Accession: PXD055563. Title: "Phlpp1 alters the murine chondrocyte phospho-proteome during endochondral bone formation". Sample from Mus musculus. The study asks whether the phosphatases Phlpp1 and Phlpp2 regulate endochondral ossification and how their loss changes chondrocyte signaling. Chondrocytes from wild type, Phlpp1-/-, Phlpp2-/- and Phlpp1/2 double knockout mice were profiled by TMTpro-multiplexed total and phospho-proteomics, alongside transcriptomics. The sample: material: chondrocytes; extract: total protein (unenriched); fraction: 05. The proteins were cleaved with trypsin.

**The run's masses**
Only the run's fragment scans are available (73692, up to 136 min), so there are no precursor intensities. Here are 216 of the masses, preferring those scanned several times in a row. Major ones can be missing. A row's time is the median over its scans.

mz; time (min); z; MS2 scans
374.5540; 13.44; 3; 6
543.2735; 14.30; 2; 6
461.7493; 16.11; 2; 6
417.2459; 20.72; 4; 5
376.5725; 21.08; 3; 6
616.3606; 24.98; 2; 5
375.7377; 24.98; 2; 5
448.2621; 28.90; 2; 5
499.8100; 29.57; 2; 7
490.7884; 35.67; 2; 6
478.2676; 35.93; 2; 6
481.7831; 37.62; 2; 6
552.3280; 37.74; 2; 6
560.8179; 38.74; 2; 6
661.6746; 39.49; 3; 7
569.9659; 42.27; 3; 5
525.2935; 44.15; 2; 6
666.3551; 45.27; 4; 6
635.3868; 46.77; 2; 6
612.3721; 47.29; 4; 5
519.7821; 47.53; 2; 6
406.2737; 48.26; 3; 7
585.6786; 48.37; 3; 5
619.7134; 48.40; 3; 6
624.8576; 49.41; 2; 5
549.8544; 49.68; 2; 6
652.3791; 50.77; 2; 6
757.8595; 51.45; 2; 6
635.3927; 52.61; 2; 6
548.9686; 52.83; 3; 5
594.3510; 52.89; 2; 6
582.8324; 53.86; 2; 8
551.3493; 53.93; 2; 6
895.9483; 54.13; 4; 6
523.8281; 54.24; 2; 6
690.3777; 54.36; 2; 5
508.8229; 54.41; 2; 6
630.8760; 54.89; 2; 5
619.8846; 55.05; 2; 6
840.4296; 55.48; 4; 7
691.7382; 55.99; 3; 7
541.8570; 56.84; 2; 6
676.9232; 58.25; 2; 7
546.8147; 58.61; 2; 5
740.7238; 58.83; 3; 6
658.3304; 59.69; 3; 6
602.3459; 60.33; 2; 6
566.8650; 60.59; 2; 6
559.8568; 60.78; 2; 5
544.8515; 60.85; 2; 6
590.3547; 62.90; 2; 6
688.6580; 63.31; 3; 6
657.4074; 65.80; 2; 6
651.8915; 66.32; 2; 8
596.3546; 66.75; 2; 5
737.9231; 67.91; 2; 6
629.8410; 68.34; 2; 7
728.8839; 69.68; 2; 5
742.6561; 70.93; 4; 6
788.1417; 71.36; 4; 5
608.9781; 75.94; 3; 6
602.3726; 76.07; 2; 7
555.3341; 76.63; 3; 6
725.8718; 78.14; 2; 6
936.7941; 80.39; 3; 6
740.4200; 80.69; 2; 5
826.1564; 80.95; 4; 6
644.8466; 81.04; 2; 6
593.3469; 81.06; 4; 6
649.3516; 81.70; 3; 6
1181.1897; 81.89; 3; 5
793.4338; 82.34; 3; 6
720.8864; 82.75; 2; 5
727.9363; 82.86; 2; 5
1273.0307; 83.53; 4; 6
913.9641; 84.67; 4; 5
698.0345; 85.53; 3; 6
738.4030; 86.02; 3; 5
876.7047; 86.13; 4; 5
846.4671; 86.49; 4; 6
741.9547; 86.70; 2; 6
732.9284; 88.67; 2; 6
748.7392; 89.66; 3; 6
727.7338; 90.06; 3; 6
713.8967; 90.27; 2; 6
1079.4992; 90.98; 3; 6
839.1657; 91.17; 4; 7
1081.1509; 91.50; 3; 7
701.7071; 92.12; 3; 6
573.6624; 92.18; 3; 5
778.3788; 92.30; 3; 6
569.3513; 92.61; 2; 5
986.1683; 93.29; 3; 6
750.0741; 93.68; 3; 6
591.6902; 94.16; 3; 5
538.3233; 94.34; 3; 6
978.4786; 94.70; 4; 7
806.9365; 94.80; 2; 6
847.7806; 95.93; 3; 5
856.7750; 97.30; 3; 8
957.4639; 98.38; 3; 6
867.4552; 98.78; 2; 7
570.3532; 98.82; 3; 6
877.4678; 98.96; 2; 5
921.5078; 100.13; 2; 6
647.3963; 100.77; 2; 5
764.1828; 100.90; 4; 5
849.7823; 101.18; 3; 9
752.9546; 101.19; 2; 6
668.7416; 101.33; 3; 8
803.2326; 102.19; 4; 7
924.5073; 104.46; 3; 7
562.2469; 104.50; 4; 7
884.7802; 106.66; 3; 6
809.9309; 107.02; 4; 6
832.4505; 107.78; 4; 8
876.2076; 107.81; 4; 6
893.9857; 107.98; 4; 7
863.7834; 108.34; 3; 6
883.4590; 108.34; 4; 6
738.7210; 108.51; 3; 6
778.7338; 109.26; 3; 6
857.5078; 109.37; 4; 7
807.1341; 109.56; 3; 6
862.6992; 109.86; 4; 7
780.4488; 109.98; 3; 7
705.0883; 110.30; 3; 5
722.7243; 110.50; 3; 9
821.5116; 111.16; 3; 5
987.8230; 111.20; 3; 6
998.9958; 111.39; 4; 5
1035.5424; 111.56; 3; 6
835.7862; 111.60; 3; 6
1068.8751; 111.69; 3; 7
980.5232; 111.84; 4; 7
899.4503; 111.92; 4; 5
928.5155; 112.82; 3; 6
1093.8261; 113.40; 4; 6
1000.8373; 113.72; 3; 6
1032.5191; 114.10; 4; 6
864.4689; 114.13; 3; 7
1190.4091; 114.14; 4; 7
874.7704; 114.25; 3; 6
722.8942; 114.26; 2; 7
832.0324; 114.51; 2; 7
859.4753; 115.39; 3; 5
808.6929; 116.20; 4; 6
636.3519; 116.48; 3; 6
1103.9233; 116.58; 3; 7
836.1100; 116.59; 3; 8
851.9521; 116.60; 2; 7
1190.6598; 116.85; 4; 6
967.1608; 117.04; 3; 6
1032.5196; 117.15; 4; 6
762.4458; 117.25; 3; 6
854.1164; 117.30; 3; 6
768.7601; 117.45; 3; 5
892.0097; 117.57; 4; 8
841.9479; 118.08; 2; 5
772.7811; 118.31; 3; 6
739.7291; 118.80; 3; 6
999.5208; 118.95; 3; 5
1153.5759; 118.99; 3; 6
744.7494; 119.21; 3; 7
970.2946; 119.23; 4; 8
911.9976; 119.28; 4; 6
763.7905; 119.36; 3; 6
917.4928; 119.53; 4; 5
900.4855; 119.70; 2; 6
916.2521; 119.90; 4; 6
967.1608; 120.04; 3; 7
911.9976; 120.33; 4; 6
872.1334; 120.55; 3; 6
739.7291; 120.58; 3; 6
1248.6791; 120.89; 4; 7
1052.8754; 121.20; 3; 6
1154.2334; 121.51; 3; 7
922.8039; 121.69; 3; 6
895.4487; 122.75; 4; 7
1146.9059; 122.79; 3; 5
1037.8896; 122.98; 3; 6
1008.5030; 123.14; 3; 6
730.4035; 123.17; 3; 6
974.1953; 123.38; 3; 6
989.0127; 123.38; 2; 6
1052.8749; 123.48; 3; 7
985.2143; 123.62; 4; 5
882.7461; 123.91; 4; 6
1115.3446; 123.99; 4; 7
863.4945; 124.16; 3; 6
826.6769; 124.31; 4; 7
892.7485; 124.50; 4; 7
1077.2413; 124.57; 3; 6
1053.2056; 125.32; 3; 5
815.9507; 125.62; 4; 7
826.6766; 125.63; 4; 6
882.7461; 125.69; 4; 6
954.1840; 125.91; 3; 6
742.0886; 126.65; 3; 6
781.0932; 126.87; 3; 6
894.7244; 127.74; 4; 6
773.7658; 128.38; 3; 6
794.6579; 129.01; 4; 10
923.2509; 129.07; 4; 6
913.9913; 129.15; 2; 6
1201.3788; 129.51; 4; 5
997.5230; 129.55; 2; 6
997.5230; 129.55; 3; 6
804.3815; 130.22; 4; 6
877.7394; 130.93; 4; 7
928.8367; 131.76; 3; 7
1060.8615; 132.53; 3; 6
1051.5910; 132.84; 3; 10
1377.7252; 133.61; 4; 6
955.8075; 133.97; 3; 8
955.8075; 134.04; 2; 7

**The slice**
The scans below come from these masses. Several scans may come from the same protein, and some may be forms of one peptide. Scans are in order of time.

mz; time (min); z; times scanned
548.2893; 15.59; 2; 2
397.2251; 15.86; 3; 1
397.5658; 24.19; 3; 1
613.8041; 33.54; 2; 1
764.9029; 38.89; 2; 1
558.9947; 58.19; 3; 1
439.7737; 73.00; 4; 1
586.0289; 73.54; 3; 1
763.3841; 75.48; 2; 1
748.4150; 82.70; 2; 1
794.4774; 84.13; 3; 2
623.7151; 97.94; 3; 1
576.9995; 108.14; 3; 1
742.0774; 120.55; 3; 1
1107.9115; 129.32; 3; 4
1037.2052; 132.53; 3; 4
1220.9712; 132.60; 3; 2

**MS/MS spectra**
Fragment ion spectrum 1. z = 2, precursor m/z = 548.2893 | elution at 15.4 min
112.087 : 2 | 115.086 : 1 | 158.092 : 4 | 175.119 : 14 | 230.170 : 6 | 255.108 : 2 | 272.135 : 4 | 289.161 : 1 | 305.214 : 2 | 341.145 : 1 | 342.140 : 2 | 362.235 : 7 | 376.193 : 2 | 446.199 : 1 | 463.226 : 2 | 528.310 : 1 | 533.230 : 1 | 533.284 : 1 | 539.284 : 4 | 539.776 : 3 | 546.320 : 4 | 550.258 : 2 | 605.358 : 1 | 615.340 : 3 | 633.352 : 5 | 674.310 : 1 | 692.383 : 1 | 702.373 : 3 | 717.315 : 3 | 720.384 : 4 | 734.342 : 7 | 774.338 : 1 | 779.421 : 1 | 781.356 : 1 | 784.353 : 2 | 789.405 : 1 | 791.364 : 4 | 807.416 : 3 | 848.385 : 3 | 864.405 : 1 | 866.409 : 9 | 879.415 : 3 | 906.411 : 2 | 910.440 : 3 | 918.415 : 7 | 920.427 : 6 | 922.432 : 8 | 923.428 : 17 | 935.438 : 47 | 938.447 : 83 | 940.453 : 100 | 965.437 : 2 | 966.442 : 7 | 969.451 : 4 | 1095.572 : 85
Best candidate: [+304.2071]-GPSSSSNR (confidence 99%)
Assignments: 1095.572 (precursor), 175.119 (y1), 362.235 (b1), 734.342 (y7), 633.352 (b4), 720.384 (b5), 546.320 (b3), 158.092 (y1-NH3), 539.284 (precursor-H2O^2), 272.135 (y2-NH3), 807.416 (b6), 615.340 (b4-H2O), 717.315 (y7-NH3), 702.373 (b5-H2O), 539.776 (precursor-NH3^2), 305.214 (whole tag), 112.087 (imm(R-NH3)), 550.258 (y5), 376.193 (y3), 463.226 (y4), 528.310 (b3-H2O), 789.405 (b6-H2O), 289.161 (y2), 605.358 (a4), 779.421 (a6), 533.230 (y5-NH3), 446.199 (y4-NH3)

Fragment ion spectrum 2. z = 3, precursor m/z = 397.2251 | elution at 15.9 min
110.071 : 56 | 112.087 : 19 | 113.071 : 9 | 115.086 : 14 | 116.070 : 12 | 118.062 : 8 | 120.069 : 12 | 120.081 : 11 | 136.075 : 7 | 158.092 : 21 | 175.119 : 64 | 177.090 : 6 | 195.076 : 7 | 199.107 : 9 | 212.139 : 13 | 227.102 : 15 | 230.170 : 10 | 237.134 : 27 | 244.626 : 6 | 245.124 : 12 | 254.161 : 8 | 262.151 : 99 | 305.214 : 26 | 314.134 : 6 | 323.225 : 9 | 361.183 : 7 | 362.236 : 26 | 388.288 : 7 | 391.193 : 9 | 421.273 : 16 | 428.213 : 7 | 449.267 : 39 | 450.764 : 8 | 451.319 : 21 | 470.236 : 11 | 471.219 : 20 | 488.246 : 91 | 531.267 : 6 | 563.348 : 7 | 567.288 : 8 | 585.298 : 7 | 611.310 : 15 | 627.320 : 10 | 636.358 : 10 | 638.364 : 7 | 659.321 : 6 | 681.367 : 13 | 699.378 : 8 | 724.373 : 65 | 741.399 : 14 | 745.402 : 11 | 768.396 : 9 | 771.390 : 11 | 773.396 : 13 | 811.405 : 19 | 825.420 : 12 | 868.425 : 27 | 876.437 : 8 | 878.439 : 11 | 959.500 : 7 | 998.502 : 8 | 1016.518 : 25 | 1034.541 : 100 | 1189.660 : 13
Best candidate: [+304.2071]-GSPRPESR (confidence 99%)
Assignments: 262.151 (y2), 488.246 (y4), 724.373 (y6-NH3), 175.119 (y1), 449.267 (b2), 305.214 (whole tag), 362.236 (b1), 158.092 (y1-NH3), 471.219 (y4-NH3), 811.405 (y7-NH3), 112.087 (imm(R-NH3)), 421.273 (a2), 227.102 (internal PE), 741.399 (y6), 1189.660 (precursor), 245.124 (y2-NH3), 470.236 (y4-H2O), 627.320 (y5-NH3), 391.193 (y3), 199.107 (internal PE-CO), 254.161 (internal PR), 567.288 (internal PRPES), 314.134 (internal PES), 244.626 (y4^2)

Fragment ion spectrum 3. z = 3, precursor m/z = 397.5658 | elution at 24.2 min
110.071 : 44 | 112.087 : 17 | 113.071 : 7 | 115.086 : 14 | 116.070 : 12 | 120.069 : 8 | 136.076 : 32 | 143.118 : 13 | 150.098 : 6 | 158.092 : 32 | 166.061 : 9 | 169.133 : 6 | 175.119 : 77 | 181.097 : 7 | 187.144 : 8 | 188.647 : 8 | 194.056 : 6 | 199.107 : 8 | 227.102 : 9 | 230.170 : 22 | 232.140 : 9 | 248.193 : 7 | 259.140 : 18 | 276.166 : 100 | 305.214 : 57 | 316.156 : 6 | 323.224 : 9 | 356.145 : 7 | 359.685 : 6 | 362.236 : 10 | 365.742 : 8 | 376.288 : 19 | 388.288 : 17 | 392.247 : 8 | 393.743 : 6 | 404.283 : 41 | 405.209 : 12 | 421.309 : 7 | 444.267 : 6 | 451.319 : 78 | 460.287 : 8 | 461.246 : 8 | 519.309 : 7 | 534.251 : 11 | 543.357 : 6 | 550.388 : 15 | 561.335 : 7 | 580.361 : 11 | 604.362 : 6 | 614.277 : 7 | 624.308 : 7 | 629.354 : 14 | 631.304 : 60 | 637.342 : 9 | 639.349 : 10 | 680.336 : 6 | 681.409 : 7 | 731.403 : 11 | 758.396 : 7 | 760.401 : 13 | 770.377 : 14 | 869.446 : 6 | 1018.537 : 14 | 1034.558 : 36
Best candidate: [+304.2071]-VRPEETR (confidence 99%)
Assignments: 276.166 (y2), 175.119 (y1), 631.304 (y5), 305.214 (whole tag), 404.283 (b1), 158.092 (y1-NH3), 376.288 (a1), 259.140 (y2-NH3), 112.087 (imm(R-NH3)), 770.377 (y6-NH3), 405.209 (y3), 534.251 (y4), 356.145 (internal PEE), 614.277 (y5-NH3), 316.156 (y5^2), 543.357 (b2-NH3), 393.743 (b4^2)

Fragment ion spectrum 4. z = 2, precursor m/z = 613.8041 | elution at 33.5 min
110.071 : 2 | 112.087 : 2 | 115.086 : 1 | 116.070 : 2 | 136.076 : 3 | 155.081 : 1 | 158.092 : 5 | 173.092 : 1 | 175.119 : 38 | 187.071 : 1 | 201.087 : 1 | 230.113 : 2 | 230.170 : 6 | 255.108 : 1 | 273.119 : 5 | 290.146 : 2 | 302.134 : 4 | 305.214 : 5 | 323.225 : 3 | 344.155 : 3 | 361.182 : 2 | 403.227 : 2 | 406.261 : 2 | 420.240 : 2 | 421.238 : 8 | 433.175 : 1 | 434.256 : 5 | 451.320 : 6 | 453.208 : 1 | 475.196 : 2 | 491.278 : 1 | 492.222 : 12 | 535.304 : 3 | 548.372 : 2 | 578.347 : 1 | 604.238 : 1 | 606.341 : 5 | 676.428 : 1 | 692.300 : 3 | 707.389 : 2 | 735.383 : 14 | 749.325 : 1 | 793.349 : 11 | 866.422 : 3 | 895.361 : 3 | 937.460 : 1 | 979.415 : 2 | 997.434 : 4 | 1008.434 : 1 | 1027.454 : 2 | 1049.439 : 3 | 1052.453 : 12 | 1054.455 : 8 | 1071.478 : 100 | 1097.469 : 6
Best candidate: [+304.2071]-ETAEMADR (confidence 99%)
Assignments: 175.119 (y1), 735.383 (b4), 492.222 (y4), 793.349 (y7), 273.119 (y2-NH3), 606.341 (b3), 158.092 (y1-NH3), 434.256 (b1), 305.214 (whole tag), 302.134 (y5-H2O^2), 344.155 (y3-NH3), 535.304 (b2), 692.300 (y6), 866.422 (b5), 290.146 (y2), 361.182 (y3), 475.196 (y4-NH3), 112.087 (imm(R-NH3)), 406.261 (a1), 707.389 (a4), 937.460 (b6), 578.347 (a3), 433.175 (internal TAEM), 604.238 (y5-NH3)

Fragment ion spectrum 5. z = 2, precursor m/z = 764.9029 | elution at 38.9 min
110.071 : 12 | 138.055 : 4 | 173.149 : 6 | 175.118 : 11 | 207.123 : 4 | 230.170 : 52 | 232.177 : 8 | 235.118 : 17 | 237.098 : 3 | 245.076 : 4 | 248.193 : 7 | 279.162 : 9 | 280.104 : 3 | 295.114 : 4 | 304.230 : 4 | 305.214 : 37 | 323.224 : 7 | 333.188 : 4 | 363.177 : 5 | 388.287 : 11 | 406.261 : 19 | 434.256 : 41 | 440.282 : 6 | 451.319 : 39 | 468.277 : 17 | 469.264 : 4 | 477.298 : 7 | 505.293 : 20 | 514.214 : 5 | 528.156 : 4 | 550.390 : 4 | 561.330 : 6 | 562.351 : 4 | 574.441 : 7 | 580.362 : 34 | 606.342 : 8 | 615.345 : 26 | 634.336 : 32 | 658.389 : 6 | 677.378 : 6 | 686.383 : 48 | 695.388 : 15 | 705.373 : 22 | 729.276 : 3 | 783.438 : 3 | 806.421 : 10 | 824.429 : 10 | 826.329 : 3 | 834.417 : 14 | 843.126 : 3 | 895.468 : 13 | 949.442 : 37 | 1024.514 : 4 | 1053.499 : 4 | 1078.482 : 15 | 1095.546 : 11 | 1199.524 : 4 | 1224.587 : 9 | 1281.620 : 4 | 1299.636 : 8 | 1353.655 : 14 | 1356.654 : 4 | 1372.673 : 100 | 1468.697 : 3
Best candidate: [+304.2071]-EAEAEDEK[+304.2071] (confidence 99%)
Assignments: 434.256 (b1), 451.319 (y1), 305.214 (whole tag), 949.442 (b6), 580.362 (y2), 634.336 (b3), 705.373 (b4), 505.293 (b2), 406.261 (a1), 695.388 (y3), 1078.482 (b7), 834.417 (b5), 895.468 (y5), 1095.546 (y7), 806.421 (y4-H2O), 824.429 (y4), 606.342 (a3), 477.298 (a2), 677.378 (y3-H2O), 562.351 (y2-H2O), 245.076 (internal ED), 1024.514 (y6)

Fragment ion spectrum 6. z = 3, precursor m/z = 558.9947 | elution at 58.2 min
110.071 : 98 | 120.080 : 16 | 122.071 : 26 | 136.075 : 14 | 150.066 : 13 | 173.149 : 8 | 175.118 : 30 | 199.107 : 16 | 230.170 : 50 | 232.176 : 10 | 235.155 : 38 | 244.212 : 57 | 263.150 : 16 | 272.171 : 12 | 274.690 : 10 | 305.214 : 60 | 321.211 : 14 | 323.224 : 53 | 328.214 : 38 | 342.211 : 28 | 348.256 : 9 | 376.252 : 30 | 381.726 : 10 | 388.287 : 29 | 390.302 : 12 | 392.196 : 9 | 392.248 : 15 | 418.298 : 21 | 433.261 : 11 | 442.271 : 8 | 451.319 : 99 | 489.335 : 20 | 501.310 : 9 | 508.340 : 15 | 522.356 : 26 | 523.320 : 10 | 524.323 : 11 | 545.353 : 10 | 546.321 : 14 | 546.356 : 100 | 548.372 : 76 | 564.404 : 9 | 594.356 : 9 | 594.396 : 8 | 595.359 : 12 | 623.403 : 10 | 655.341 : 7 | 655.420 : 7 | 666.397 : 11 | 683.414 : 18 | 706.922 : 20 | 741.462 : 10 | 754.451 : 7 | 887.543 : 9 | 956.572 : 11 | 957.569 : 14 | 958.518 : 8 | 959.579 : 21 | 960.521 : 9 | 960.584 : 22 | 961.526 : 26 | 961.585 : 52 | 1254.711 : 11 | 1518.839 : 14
Best candidate: [+304.2071]-LAGHLSEDPK[+304.2071] (confidence 99%)
Assignments: 546.356 (b3), 451.319 (y1), 110.071 (imm(H)), 548.372 (y2), 305.214 (whole tag), 342.211 (b4^2), 418.298 (b1), 489.335 (b2), 683.414 (b4), 390.302 (a1), 433.261 (b6-H2O^2), 274.690 (y2^2), 442.271 (b6^2), 655.420 (a4)

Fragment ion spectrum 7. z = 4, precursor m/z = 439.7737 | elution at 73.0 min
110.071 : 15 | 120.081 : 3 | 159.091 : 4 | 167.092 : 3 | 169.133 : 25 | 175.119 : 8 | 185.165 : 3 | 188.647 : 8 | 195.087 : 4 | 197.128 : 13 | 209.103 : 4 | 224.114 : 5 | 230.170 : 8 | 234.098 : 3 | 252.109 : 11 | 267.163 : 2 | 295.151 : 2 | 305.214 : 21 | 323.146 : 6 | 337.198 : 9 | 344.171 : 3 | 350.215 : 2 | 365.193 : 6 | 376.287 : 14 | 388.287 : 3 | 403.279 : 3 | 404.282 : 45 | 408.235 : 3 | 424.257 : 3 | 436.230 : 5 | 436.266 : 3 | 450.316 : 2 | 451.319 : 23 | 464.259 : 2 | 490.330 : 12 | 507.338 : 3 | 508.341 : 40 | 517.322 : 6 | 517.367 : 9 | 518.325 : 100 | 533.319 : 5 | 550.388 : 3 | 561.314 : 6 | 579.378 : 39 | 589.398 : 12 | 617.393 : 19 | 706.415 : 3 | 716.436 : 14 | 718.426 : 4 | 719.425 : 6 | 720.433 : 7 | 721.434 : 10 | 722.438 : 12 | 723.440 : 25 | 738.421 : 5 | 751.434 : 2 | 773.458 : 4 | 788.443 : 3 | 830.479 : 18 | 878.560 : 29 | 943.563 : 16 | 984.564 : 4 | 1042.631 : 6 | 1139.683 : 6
Best candidate: [+304.2071]-VNVPVIGGHAGK[+304.2071] (confidence 99%)
Assignments: 518.325 (b2), 404.282 (b1), 508.341 (y2), 579.378 (y3), 169.133 (internal VP-CO), 451.319 (y1), 305.214 (whole tag), 617.393 (b3), 830.479 (y6), 943.563 (y7), 110.071 (imm(H)), 376.287 (a1), 716.436 (y4), 197.128 (internal VP), 589.398 (a3), 490.330 (a2), 252.109 (internal GGH), 323.146 (internal GGHA), 1139.683 (y9), 365.193 (internal IGGH), 561.314 (internal PVIGGH), 1042.631 (y8), 773.458 (y5), 209.103 (internal HA), 195.087 (internal GH), 167.092 (internal GH-CO), 424.257 (internal PVIGG)

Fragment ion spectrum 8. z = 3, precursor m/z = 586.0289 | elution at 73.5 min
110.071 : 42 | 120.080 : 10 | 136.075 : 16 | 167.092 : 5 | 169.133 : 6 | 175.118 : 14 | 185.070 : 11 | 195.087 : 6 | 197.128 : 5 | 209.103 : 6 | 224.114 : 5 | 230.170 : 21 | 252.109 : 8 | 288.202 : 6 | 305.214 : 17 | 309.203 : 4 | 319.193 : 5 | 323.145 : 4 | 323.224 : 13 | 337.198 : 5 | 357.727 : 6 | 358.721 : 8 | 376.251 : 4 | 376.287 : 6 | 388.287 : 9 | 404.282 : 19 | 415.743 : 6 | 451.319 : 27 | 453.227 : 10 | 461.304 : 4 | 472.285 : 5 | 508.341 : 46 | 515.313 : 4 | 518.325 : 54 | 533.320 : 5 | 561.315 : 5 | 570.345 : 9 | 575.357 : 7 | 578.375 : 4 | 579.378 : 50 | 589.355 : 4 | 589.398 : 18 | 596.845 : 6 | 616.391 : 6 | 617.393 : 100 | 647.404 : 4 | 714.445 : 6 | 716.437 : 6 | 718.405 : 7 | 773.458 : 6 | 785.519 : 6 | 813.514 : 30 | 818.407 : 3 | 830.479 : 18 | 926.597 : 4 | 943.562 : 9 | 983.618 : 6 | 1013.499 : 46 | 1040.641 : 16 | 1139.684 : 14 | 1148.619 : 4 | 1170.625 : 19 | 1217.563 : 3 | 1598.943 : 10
The same neutral mass as scan 7, at another charge. Recurring here: scan 7's y1, y2, y3, y4, y5, y6, y7 and y9.
Best candidate: [+304.2071]-VNVPVIGGHAGK[+304.2071] (confidence 99%)
Assignments: 617.393 (b3), 518.325 (b2), 579.378 (y3), 508.341 (y2), 110.071 (imm(H)), 813.514 (b5), 451.319 (y1), 404.282 (b1), 830.479 (y6), 589.398 (a3), 305.214 (whole tag), 1040.641 (b8), 1139.684 (y9), 570.345 (y9^2), 943.562 (y7), 252.109 (internal GGH), 358.721 (y4^2), 169.133 (internal VP-CO), 773.458 (y5), 714.445 (b4), 209.103 (internal HA), 195.087 (internal GH), 376.287 (a1), 415.743 (y6^2), 716.437 (y4), 785.519 (a5), 983.618 (b7), 561.315 (internal PVIGGH), 197.128 (internal VP), 167.092 (internal GH-CO), 472.285 (y7^2), 926.597 (b6), 323.145 (internal GGHA), 589.355 (b9^2)

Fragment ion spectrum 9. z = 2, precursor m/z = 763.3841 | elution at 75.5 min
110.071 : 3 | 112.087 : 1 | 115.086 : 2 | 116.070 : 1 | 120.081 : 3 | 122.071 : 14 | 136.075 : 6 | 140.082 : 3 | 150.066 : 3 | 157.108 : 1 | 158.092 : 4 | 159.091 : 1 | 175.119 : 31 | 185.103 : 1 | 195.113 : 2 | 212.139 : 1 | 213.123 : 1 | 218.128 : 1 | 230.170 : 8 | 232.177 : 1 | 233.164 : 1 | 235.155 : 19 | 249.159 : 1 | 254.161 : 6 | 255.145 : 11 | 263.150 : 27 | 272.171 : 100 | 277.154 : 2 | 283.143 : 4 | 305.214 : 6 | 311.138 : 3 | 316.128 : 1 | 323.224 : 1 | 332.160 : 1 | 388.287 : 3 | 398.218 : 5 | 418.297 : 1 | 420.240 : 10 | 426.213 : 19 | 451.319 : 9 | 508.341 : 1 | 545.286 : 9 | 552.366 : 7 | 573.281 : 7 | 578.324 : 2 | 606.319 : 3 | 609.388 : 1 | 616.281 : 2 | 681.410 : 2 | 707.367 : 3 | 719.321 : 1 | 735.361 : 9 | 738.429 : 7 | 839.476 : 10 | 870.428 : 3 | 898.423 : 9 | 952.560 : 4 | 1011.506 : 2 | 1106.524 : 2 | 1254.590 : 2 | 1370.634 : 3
Best candidate: [+304.2071]-DWEYIQDPR (confidence 99%)
Assignments: 272.171 (y2), 175.119 (y1), 255.145 (y2-NH3), 420.240 (b1), 735.361 (b3), 898.423 (b4), 305.214 (whole tag), 254.161 (y2-H2O), 136.075 (imm(Y)), 158.092 (y1-NH3), 870.428 (a4), 707.367 (a3), 606.319 (b2), 1254.590 (b7), 1106.524 (y8), 1011.506 (b5), 578.324 (a2), 277.154 (internal YI), 249.159 (internal YI-CO), 316.128 (internal WE), 159.091 (imm(W)), 157.108 (y1-H2O), 112.087 (imm(R-NH3))

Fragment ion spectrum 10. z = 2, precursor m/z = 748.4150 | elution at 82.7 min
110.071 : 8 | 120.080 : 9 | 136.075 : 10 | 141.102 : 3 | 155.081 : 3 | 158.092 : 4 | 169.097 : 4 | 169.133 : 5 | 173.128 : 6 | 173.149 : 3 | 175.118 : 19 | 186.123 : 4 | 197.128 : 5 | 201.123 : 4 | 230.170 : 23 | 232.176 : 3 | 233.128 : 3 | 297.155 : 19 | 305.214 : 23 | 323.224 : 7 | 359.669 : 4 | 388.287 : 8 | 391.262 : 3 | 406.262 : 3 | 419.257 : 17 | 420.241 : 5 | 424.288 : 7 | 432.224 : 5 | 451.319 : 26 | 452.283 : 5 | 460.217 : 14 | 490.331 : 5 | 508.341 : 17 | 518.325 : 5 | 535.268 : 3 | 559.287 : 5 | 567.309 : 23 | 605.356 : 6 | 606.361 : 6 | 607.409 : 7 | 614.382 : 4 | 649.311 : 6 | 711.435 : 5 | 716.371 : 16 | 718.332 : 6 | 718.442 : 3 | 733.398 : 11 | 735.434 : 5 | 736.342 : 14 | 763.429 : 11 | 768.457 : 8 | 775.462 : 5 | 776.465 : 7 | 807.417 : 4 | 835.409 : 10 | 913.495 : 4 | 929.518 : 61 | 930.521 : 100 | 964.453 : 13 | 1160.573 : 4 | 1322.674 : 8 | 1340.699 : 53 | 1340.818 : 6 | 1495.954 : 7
Best candidate: [+304.2071]-FDPVPAQYVR (confidence 45%); else something else (confidence 55%)
Assignments: 929.518 (y8), 567.309 (b2), 305.214 (whole tag), 297.155 (internal PAQ), 175.118 (y1), 716.371 (y6-NH3), 460.217 (internal PAQY), 733.398 (y6), 763.429 (b4), 136.075 (imm(Y)), 120.080 (imm(F)), 424.288 (a1), 559.287 (internal PAQYV), 452.283 (b1), 735.434 (a4), 158.092 (y1-NH3)
Likely co-fragmented peptide: [+304.2071]-NVSIGIVGK[+304.2071] (2+), giving 451.319 (y1), 508.341 (y2), 518.325 (b2), 605.356 (b3), 607.409 (y3), 718.442 (b4), 775.462 (b5)

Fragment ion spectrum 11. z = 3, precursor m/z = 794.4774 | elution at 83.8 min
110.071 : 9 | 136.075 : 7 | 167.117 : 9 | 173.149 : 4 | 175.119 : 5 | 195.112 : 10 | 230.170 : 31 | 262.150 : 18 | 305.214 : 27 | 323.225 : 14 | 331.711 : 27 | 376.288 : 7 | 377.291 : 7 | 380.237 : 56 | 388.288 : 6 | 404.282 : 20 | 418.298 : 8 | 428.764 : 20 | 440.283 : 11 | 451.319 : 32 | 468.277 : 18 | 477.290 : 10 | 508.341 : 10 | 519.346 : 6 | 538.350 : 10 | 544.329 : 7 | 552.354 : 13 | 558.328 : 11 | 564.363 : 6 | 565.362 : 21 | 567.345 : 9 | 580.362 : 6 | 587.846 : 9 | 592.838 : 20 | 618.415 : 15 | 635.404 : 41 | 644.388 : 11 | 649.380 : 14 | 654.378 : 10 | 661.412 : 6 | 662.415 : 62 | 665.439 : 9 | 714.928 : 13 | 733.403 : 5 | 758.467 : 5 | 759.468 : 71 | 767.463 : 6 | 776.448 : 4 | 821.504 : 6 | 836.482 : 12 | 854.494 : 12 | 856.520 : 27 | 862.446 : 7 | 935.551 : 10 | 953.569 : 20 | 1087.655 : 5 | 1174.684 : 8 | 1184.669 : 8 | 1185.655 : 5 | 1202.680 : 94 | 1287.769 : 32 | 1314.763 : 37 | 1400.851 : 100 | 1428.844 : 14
Best candidate: [+304.2071]-ARPTSAGGLSLLPPPPGGK[+304.2071] (confidence 99%)
Assignments: 1400.851 (a12), 1202.680 (b10), 759.468 (y5), 662.415 (y4), 380.237 (y5^2), 451.319 (y1), 331.711 (y4^2), 856.520 (y6), 305.214 (whole tag), 565.362 (y3), 953.569 (y7), 592.838 (b10-H2O^2), 428.764 (y6^2), 1428.844 (b12), 649.380 (b11-H2O^2), 714.928 (b12^2), 558.328 (b9^2), 195.112 (internal PP), 477.290 (y7^2), 508.341 (y2), 167.117 (internal PP-CO), 1184.669 (b10-H2O), 1174.684 (a10), 1185.655 (b10-NH3)

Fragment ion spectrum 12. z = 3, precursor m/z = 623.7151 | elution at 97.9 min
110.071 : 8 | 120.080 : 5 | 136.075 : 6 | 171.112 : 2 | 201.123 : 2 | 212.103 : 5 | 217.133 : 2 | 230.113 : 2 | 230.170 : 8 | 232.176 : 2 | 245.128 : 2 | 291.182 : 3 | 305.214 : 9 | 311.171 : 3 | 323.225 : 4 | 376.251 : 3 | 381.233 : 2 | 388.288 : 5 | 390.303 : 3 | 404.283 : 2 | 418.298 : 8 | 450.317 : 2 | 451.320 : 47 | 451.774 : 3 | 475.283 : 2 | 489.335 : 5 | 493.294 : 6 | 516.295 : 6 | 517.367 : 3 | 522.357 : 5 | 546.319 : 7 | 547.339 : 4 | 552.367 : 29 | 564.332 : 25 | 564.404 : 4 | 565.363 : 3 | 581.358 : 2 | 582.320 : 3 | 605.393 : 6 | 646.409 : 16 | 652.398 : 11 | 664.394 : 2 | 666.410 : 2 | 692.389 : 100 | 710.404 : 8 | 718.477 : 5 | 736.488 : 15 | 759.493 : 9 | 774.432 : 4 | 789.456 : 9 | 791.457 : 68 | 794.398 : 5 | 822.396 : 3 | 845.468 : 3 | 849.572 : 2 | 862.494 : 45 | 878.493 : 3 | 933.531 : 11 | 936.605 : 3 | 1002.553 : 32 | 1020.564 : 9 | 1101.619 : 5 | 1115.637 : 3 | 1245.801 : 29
Best candidate: [+304.2071]-STAQVAASLLATK[+304.2071] (confidence 99%)
Assignments: 692.389 (b4), 791.457 (b5), 451.320 (y1), 862.494 (b6), 1002.553 (b8-H2O), 552.367 (y2), 564.332 (b3), 736.488 (y4), 933.531 (b7), 305.214 (whole tag), 1020.564 (b8), 546.319 (b3-H2O), 493.294 (b2), 605.393 (y3-H2O), 212.103 (internal AAS-H2O), 718.477 (y4-H2O), 774.432 (b5-NH3), 845.468 (b6-NH3), 1115.637 (b9-H2O), 936.605 (y6), 664.394 (a4), 201.123 (internal SL), 171.112 (internal VA), 230.113 (internal AAS), 849.572 (y5), 475.283 (b2-H2O)

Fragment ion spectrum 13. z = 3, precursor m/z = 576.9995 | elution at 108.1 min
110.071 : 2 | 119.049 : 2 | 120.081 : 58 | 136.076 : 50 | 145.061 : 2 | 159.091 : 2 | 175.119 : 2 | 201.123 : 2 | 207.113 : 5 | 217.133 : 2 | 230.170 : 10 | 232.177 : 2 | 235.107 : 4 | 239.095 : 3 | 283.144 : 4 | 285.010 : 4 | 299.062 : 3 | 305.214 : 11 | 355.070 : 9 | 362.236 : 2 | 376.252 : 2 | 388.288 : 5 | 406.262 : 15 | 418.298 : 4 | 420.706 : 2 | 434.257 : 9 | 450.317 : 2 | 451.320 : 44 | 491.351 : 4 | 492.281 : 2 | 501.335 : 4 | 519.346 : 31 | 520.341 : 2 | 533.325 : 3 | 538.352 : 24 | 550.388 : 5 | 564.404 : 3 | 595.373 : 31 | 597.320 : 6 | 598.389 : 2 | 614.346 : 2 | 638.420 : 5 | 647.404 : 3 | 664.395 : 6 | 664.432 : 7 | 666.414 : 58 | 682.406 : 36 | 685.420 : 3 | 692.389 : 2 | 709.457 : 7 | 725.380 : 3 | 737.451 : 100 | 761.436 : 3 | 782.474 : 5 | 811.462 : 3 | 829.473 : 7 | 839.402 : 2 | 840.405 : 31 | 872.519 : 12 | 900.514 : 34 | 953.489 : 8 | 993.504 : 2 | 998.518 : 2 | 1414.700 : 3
Best candidate: [+304.2071]-TIFAYFSGSK[+304.2071] (confidence 99%)
Assignments: 737.451 (b4), 666.414 (b3), 120.081 (imm(F)), 136.076 (imm(Y)), 451.320 (y1), 682.406 (y4), 900.514 (b5), 595.373 (y3), 519.346 (b2), 538.352 (y2), 406.262 (b1), 872.519 (a5), 305.214 (whole tag), 829.473 (y5), 709.457 (a4), 664.395 (y4-H2O), 638.420 (a3), 207.113 (internal AY-CO), 235.107 (internal AY), 501.335 (b2-H2O), 491.351 (a2), 811.462 (y5-H2O), 520.341 (y2-H2O), 145.061 (internal SG)

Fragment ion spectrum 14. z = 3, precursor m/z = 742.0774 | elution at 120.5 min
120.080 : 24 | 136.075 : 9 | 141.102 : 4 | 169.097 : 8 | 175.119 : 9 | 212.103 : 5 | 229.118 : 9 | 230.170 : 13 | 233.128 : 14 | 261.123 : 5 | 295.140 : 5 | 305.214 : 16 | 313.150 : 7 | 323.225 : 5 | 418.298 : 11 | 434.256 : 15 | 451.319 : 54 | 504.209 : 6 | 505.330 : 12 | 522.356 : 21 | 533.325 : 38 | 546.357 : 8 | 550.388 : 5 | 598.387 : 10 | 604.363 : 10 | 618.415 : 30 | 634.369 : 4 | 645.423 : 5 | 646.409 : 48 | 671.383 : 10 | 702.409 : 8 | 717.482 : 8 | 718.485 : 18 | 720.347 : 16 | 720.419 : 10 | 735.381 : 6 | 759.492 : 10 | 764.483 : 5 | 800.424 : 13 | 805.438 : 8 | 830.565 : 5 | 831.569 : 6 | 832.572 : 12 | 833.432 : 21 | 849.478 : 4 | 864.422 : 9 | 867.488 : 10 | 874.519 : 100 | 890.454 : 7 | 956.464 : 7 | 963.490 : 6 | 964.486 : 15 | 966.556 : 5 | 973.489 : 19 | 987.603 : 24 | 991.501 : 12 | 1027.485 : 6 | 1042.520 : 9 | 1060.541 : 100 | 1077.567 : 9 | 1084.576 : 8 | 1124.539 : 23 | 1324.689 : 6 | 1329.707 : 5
Best candidate: [+304.2071]-EVILDLIPYENIM[+15.9949]VSR (confidence 99%)
Assignments: 874.519 (b5), 1060.541 (y9-CH4SO), 646.409 (b3), 533.325 (b2), 618.415 (a3), 987.603 (b6), 1124.539 (y9), 305.214 (whole tag), 434.256 (b1), 800.424 (y7-CH4SO), 505.330 (a2), 671.383 (y6-CH4SO), 759.492 (b4), 864.422 (y7), 175.119 (y1), 136.075 (imm(Y)), 504.209 (internal PYEN), 1027.485 (y8), 735.381 (y6), 963.490 (y8-CH4SO)
Likely co-fragmented peptide: [+304.2071]-DGEGGLPAFLENSFIGAAR (3+), giving 634.369 (y6), 720.347 (b5), 833.432 (b6), 964.486 (y9), 1077.567 (y10)

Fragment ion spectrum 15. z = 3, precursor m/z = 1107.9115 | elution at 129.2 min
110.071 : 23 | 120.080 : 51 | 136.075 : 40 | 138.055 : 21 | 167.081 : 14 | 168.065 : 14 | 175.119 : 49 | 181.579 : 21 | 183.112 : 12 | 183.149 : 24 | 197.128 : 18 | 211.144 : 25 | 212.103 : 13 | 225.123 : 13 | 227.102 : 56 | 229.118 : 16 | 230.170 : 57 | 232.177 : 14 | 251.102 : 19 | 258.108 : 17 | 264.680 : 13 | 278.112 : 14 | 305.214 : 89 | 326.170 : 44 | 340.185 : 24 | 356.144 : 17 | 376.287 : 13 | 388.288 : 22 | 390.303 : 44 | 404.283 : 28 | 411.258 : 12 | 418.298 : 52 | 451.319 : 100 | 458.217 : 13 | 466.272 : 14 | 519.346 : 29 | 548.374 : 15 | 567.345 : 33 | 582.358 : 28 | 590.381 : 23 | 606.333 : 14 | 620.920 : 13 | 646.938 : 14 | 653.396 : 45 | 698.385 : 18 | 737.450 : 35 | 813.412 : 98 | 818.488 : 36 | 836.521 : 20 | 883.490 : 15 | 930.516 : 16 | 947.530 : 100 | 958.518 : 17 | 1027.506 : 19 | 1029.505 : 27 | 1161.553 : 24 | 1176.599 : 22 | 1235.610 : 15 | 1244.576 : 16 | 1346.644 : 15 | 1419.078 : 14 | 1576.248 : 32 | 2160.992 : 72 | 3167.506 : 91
Best candidate: [+304.2071]-VYMDYNATTPLEPEVIQAVTEAMK[+304.2071] (confidence 90%)
Assignments: 451.319 (y1), 813.412 (b4), 305.214 (whole tag), 653.396 (y3), 326.170 (internal PEV), 136.075 (imm(Y)), 567.345 (b2), 582.358 (y2), 404.283 (b1), 1161.553 (b7), 340.185 (internal PLE), 698.385 (b3), 356.144 (internal EPE), 883.490 (y5), 376.287 (a1)

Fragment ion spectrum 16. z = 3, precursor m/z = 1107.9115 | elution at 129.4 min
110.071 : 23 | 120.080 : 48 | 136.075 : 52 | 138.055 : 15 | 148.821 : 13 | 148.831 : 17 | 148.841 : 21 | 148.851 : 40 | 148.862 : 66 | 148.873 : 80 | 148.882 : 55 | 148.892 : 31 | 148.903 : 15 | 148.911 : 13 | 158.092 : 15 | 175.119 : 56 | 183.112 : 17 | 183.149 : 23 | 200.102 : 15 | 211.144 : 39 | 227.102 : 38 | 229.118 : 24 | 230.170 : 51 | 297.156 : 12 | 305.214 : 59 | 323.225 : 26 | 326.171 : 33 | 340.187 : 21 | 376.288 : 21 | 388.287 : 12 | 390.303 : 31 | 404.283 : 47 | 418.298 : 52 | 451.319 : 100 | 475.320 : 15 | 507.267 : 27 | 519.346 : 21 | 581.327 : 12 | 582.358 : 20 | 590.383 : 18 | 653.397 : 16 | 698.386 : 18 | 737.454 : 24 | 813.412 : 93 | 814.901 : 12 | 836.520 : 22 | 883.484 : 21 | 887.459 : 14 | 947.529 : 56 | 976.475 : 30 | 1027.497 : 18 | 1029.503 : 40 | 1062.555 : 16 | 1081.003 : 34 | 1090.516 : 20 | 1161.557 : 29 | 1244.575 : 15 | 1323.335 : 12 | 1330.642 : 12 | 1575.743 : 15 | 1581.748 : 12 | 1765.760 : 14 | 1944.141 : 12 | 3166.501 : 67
Same precursor as scan 15 and at about the same time. Recurring here: that scan's b1, b3, b4, b7, y1, y2, y3 and y5.
Best candidate: [+304.2071]-VYMDYNATTPLEPEVIQAVTEAMK[+304.2071] (confidence 90%)
Assignments: 451.319 (y1), 813.412 (b4), 305.214 (whole tag), 136.075 (imm(Y)), 404.283 (b1), 326.171 (internal PEV), 976.475 (b5), 1161.557 (b7), 376.288 (a1), 340.187 (internal PLE), 883.484 (y5), 1090.516 (b6), 582.358 (y2), 698.386 (b3), 653.397 (y3)

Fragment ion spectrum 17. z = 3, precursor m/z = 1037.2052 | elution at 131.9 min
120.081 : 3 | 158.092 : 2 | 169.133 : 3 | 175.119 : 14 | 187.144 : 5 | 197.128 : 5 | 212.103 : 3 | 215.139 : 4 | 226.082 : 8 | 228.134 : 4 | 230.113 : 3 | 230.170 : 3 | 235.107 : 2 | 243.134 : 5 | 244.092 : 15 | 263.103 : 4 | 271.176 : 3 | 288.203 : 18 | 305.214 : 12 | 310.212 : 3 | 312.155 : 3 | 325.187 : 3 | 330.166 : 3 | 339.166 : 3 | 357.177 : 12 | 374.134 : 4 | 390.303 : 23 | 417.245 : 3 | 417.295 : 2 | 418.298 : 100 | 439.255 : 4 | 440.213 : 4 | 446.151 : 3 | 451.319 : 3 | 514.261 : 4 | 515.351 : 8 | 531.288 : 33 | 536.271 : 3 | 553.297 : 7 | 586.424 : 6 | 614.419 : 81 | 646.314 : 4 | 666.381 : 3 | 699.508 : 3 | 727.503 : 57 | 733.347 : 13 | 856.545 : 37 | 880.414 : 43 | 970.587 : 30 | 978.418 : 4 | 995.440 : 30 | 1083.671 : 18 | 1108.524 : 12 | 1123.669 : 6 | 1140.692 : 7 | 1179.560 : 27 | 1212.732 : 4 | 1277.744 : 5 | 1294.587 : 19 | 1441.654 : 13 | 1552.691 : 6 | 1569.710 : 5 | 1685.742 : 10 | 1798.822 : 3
Best candidate: [+304.2071]-IPVIENLGATLDQFDAIDFSDNEIR (confidence 99%)
Assignments: 418.298 (b1), 614.419 (b3), 727.503 (b4), 880.414 (y7), 856.545 (b5), 531.288 (y4), 995.440 (y8), 970.587 (b6), 1179.560 (y10), 390.303 (a1), 1294.587 (y11), 288.203 (y2), 1083.671 (b7), 244.092 (internal EN), 175.119 (y1), 733.347 (y6), 1441.654 (y12), 305.214 (whole tag), 1108.524 (y9), 357.177 (internal IEN), 515.351 (b2), 226.082 (internal EN-H2O), 1140.692 (b8), 553.297 (internal PVIEN), 586.424 (a3), 1552.691 (y13-NH3), 1123.669 (b8-NH3), 197.128 (internal PV), 187.144 (internal TL-CO), 243.134 (internal IE), 1569.710 (y13), 439.255 (internal PVIE), 646.314 (y5), 228.134 (internal NL), 215.139 (internal TL), 514.261 (y4-NH3), 978.418 (y8-NH3), 263.103 (internal FD), 120.081 (imm(F)), 446.151 (internal SDNE), 212.103 (internal GAT-H2O), 417.245 (y3), 312.155 (internal TLD-H2O), 666.381 (internal PVIENL), 339.166 (internal IEN-H2O), 330.166 (internal TLD), 699.508 (a4), 310.212 (internal PVI), 230.113 (internal GAT), 271.176 (y2-NH3), 169.133 (internal PV-CO), 235.107 (internal FS), 158.092 (y1-NH3)

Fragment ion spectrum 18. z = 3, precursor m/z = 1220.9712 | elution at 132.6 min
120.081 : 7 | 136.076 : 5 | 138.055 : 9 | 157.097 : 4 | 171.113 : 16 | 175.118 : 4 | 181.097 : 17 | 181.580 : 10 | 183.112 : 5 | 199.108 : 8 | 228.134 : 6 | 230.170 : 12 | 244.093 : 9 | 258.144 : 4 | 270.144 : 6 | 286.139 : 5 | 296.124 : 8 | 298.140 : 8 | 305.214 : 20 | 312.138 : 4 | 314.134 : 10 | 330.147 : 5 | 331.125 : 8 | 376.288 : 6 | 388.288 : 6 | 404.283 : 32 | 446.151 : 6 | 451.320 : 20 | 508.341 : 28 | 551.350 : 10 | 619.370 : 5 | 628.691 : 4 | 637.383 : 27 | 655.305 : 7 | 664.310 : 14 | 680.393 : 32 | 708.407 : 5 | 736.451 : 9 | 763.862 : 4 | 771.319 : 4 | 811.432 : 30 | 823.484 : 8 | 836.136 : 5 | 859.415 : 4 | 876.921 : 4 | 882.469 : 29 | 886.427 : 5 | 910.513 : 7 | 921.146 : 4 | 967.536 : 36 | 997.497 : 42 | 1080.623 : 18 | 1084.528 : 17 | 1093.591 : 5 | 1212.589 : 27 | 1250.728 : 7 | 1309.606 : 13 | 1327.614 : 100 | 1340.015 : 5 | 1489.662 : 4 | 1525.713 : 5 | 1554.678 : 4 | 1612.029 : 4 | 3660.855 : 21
Best candidate: [+304.2071]-VFEMADSQDPTMIGVAVDTVGILGSSVEGK[+304.2071] (confidence 99%)
Assignments: 1327.614 (b9), 997.497 (b6), 967.536 (y7), 404.283 (b1), 680.393 (b3), 811.432 (b4), 882.469 (b5), 508.341 (y2), 1212.589 (b8), 637.383 (y3), 451.320 (y1), 305.214 (whole tag), 1080.623 (y8), 181.097 (internal PT-H2O), 1084.528 (b7), 171.113 (internal IG), 1309.606 (b9-H2O), 551.350 (b2), 314.134 (internal DPT), 736.451 (y4), 244.093 (internal QD), 331.125 (internal DSQ), 296.124 (internal DPT-H2O), 199.108 (internal PT), 823.484 (y5), 120.081 (imm(F)), 1250.728 (y10), 910.513 (y6), 228.134 (internal GVA), 376.288 (a1), 446.151 (internal DSQD), 330.147 (internal PTM), 286.139 (internal AVD), 1525.713 (b11), 619.370 (y3-H2O), 258.144 (internal TVG), 312.138 (internal PTM-H2O), 157.097 (internal GV)

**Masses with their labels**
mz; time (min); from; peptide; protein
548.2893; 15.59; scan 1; [+304.2071]-GPSSSSNR; Raph1
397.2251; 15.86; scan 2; [+304.2071]-GSPRPESR; Tmem245
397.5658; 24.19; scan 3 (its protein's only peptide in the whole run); [+304.2071]-VRPEETR; Sac3d1 (rests on one peptide)
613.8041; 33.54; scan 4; [+304.2071]-ETAEMADR; Raph1
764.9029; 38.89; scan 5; [+304.2071]-EAEAEDEK[+304.2071]; Rufy2
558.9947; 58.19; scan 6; [+304.2071]-LAGHLSEDPK[+304.2071]; Qsox2
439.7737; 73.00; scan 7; [+304.2071]-VNVPVIGGHAGK[+304.2071]; Mdh2
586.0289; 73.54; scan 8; [+304.2071]-VNVPVIGGHAGK[+304.2071]; Mdh2
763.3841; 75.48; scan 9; [+304.2071]-DWEYIQDPR; Nrp2
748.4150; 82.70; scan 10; [+304.2071]-FDPVPAQYVR (only a guess); Nrp2, if the peptide is right
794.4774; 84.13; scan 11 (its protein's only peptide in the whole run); [+304.2071]-ARPTSAGGLSLLPPPPGGK[+304.2071]; Necap2 (rests on one peptide)
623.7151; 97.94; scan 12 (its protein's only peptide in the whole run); [+304.2071]-STAQVAASLLATK[+304.2071]; Cdkn2aip (rests on one peptide)
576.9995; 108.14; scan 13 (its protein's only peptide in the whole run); [+304.2071]-TIFAYFSGSK[+304.2071]; Txndc17 (rests on one peptide)
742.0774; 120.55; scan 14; [+304.2071]-EVILDLIPYENIM[+15.9949]VSR; Qsox2
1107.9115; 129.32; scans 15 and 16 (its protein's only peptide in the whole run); [+304.2071]-VYMDYNATTPLEPEVIQAVTEAMK[+304.2071]; Scly (rests on one peptide)
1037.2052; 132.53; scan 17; [+304.2071]-IPVIENLGATLDQFDAIDFSDNEIR; Snrpa1
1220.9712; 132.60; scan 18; [+304.2071]-VFEMADSQDPTMIGVAVDTVGILGSSVEGK[+304.2071]; Psmd5

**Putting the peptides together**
- Scans 1 and 4: 2 peptides of Ras association (RalGDS/AF-6) and pleckstrin homology domains 1 (Raph1, F2Z3U3). These scans cover residues 135-142 and 373-380 of its 1266 residues.
- Scans 6 and 14: 2 peptides of Sulfhydryl oxidase 2 (Qsox2, Q3TMX7). These scans cover residues 219-234 and 509-518 of its 692 residues.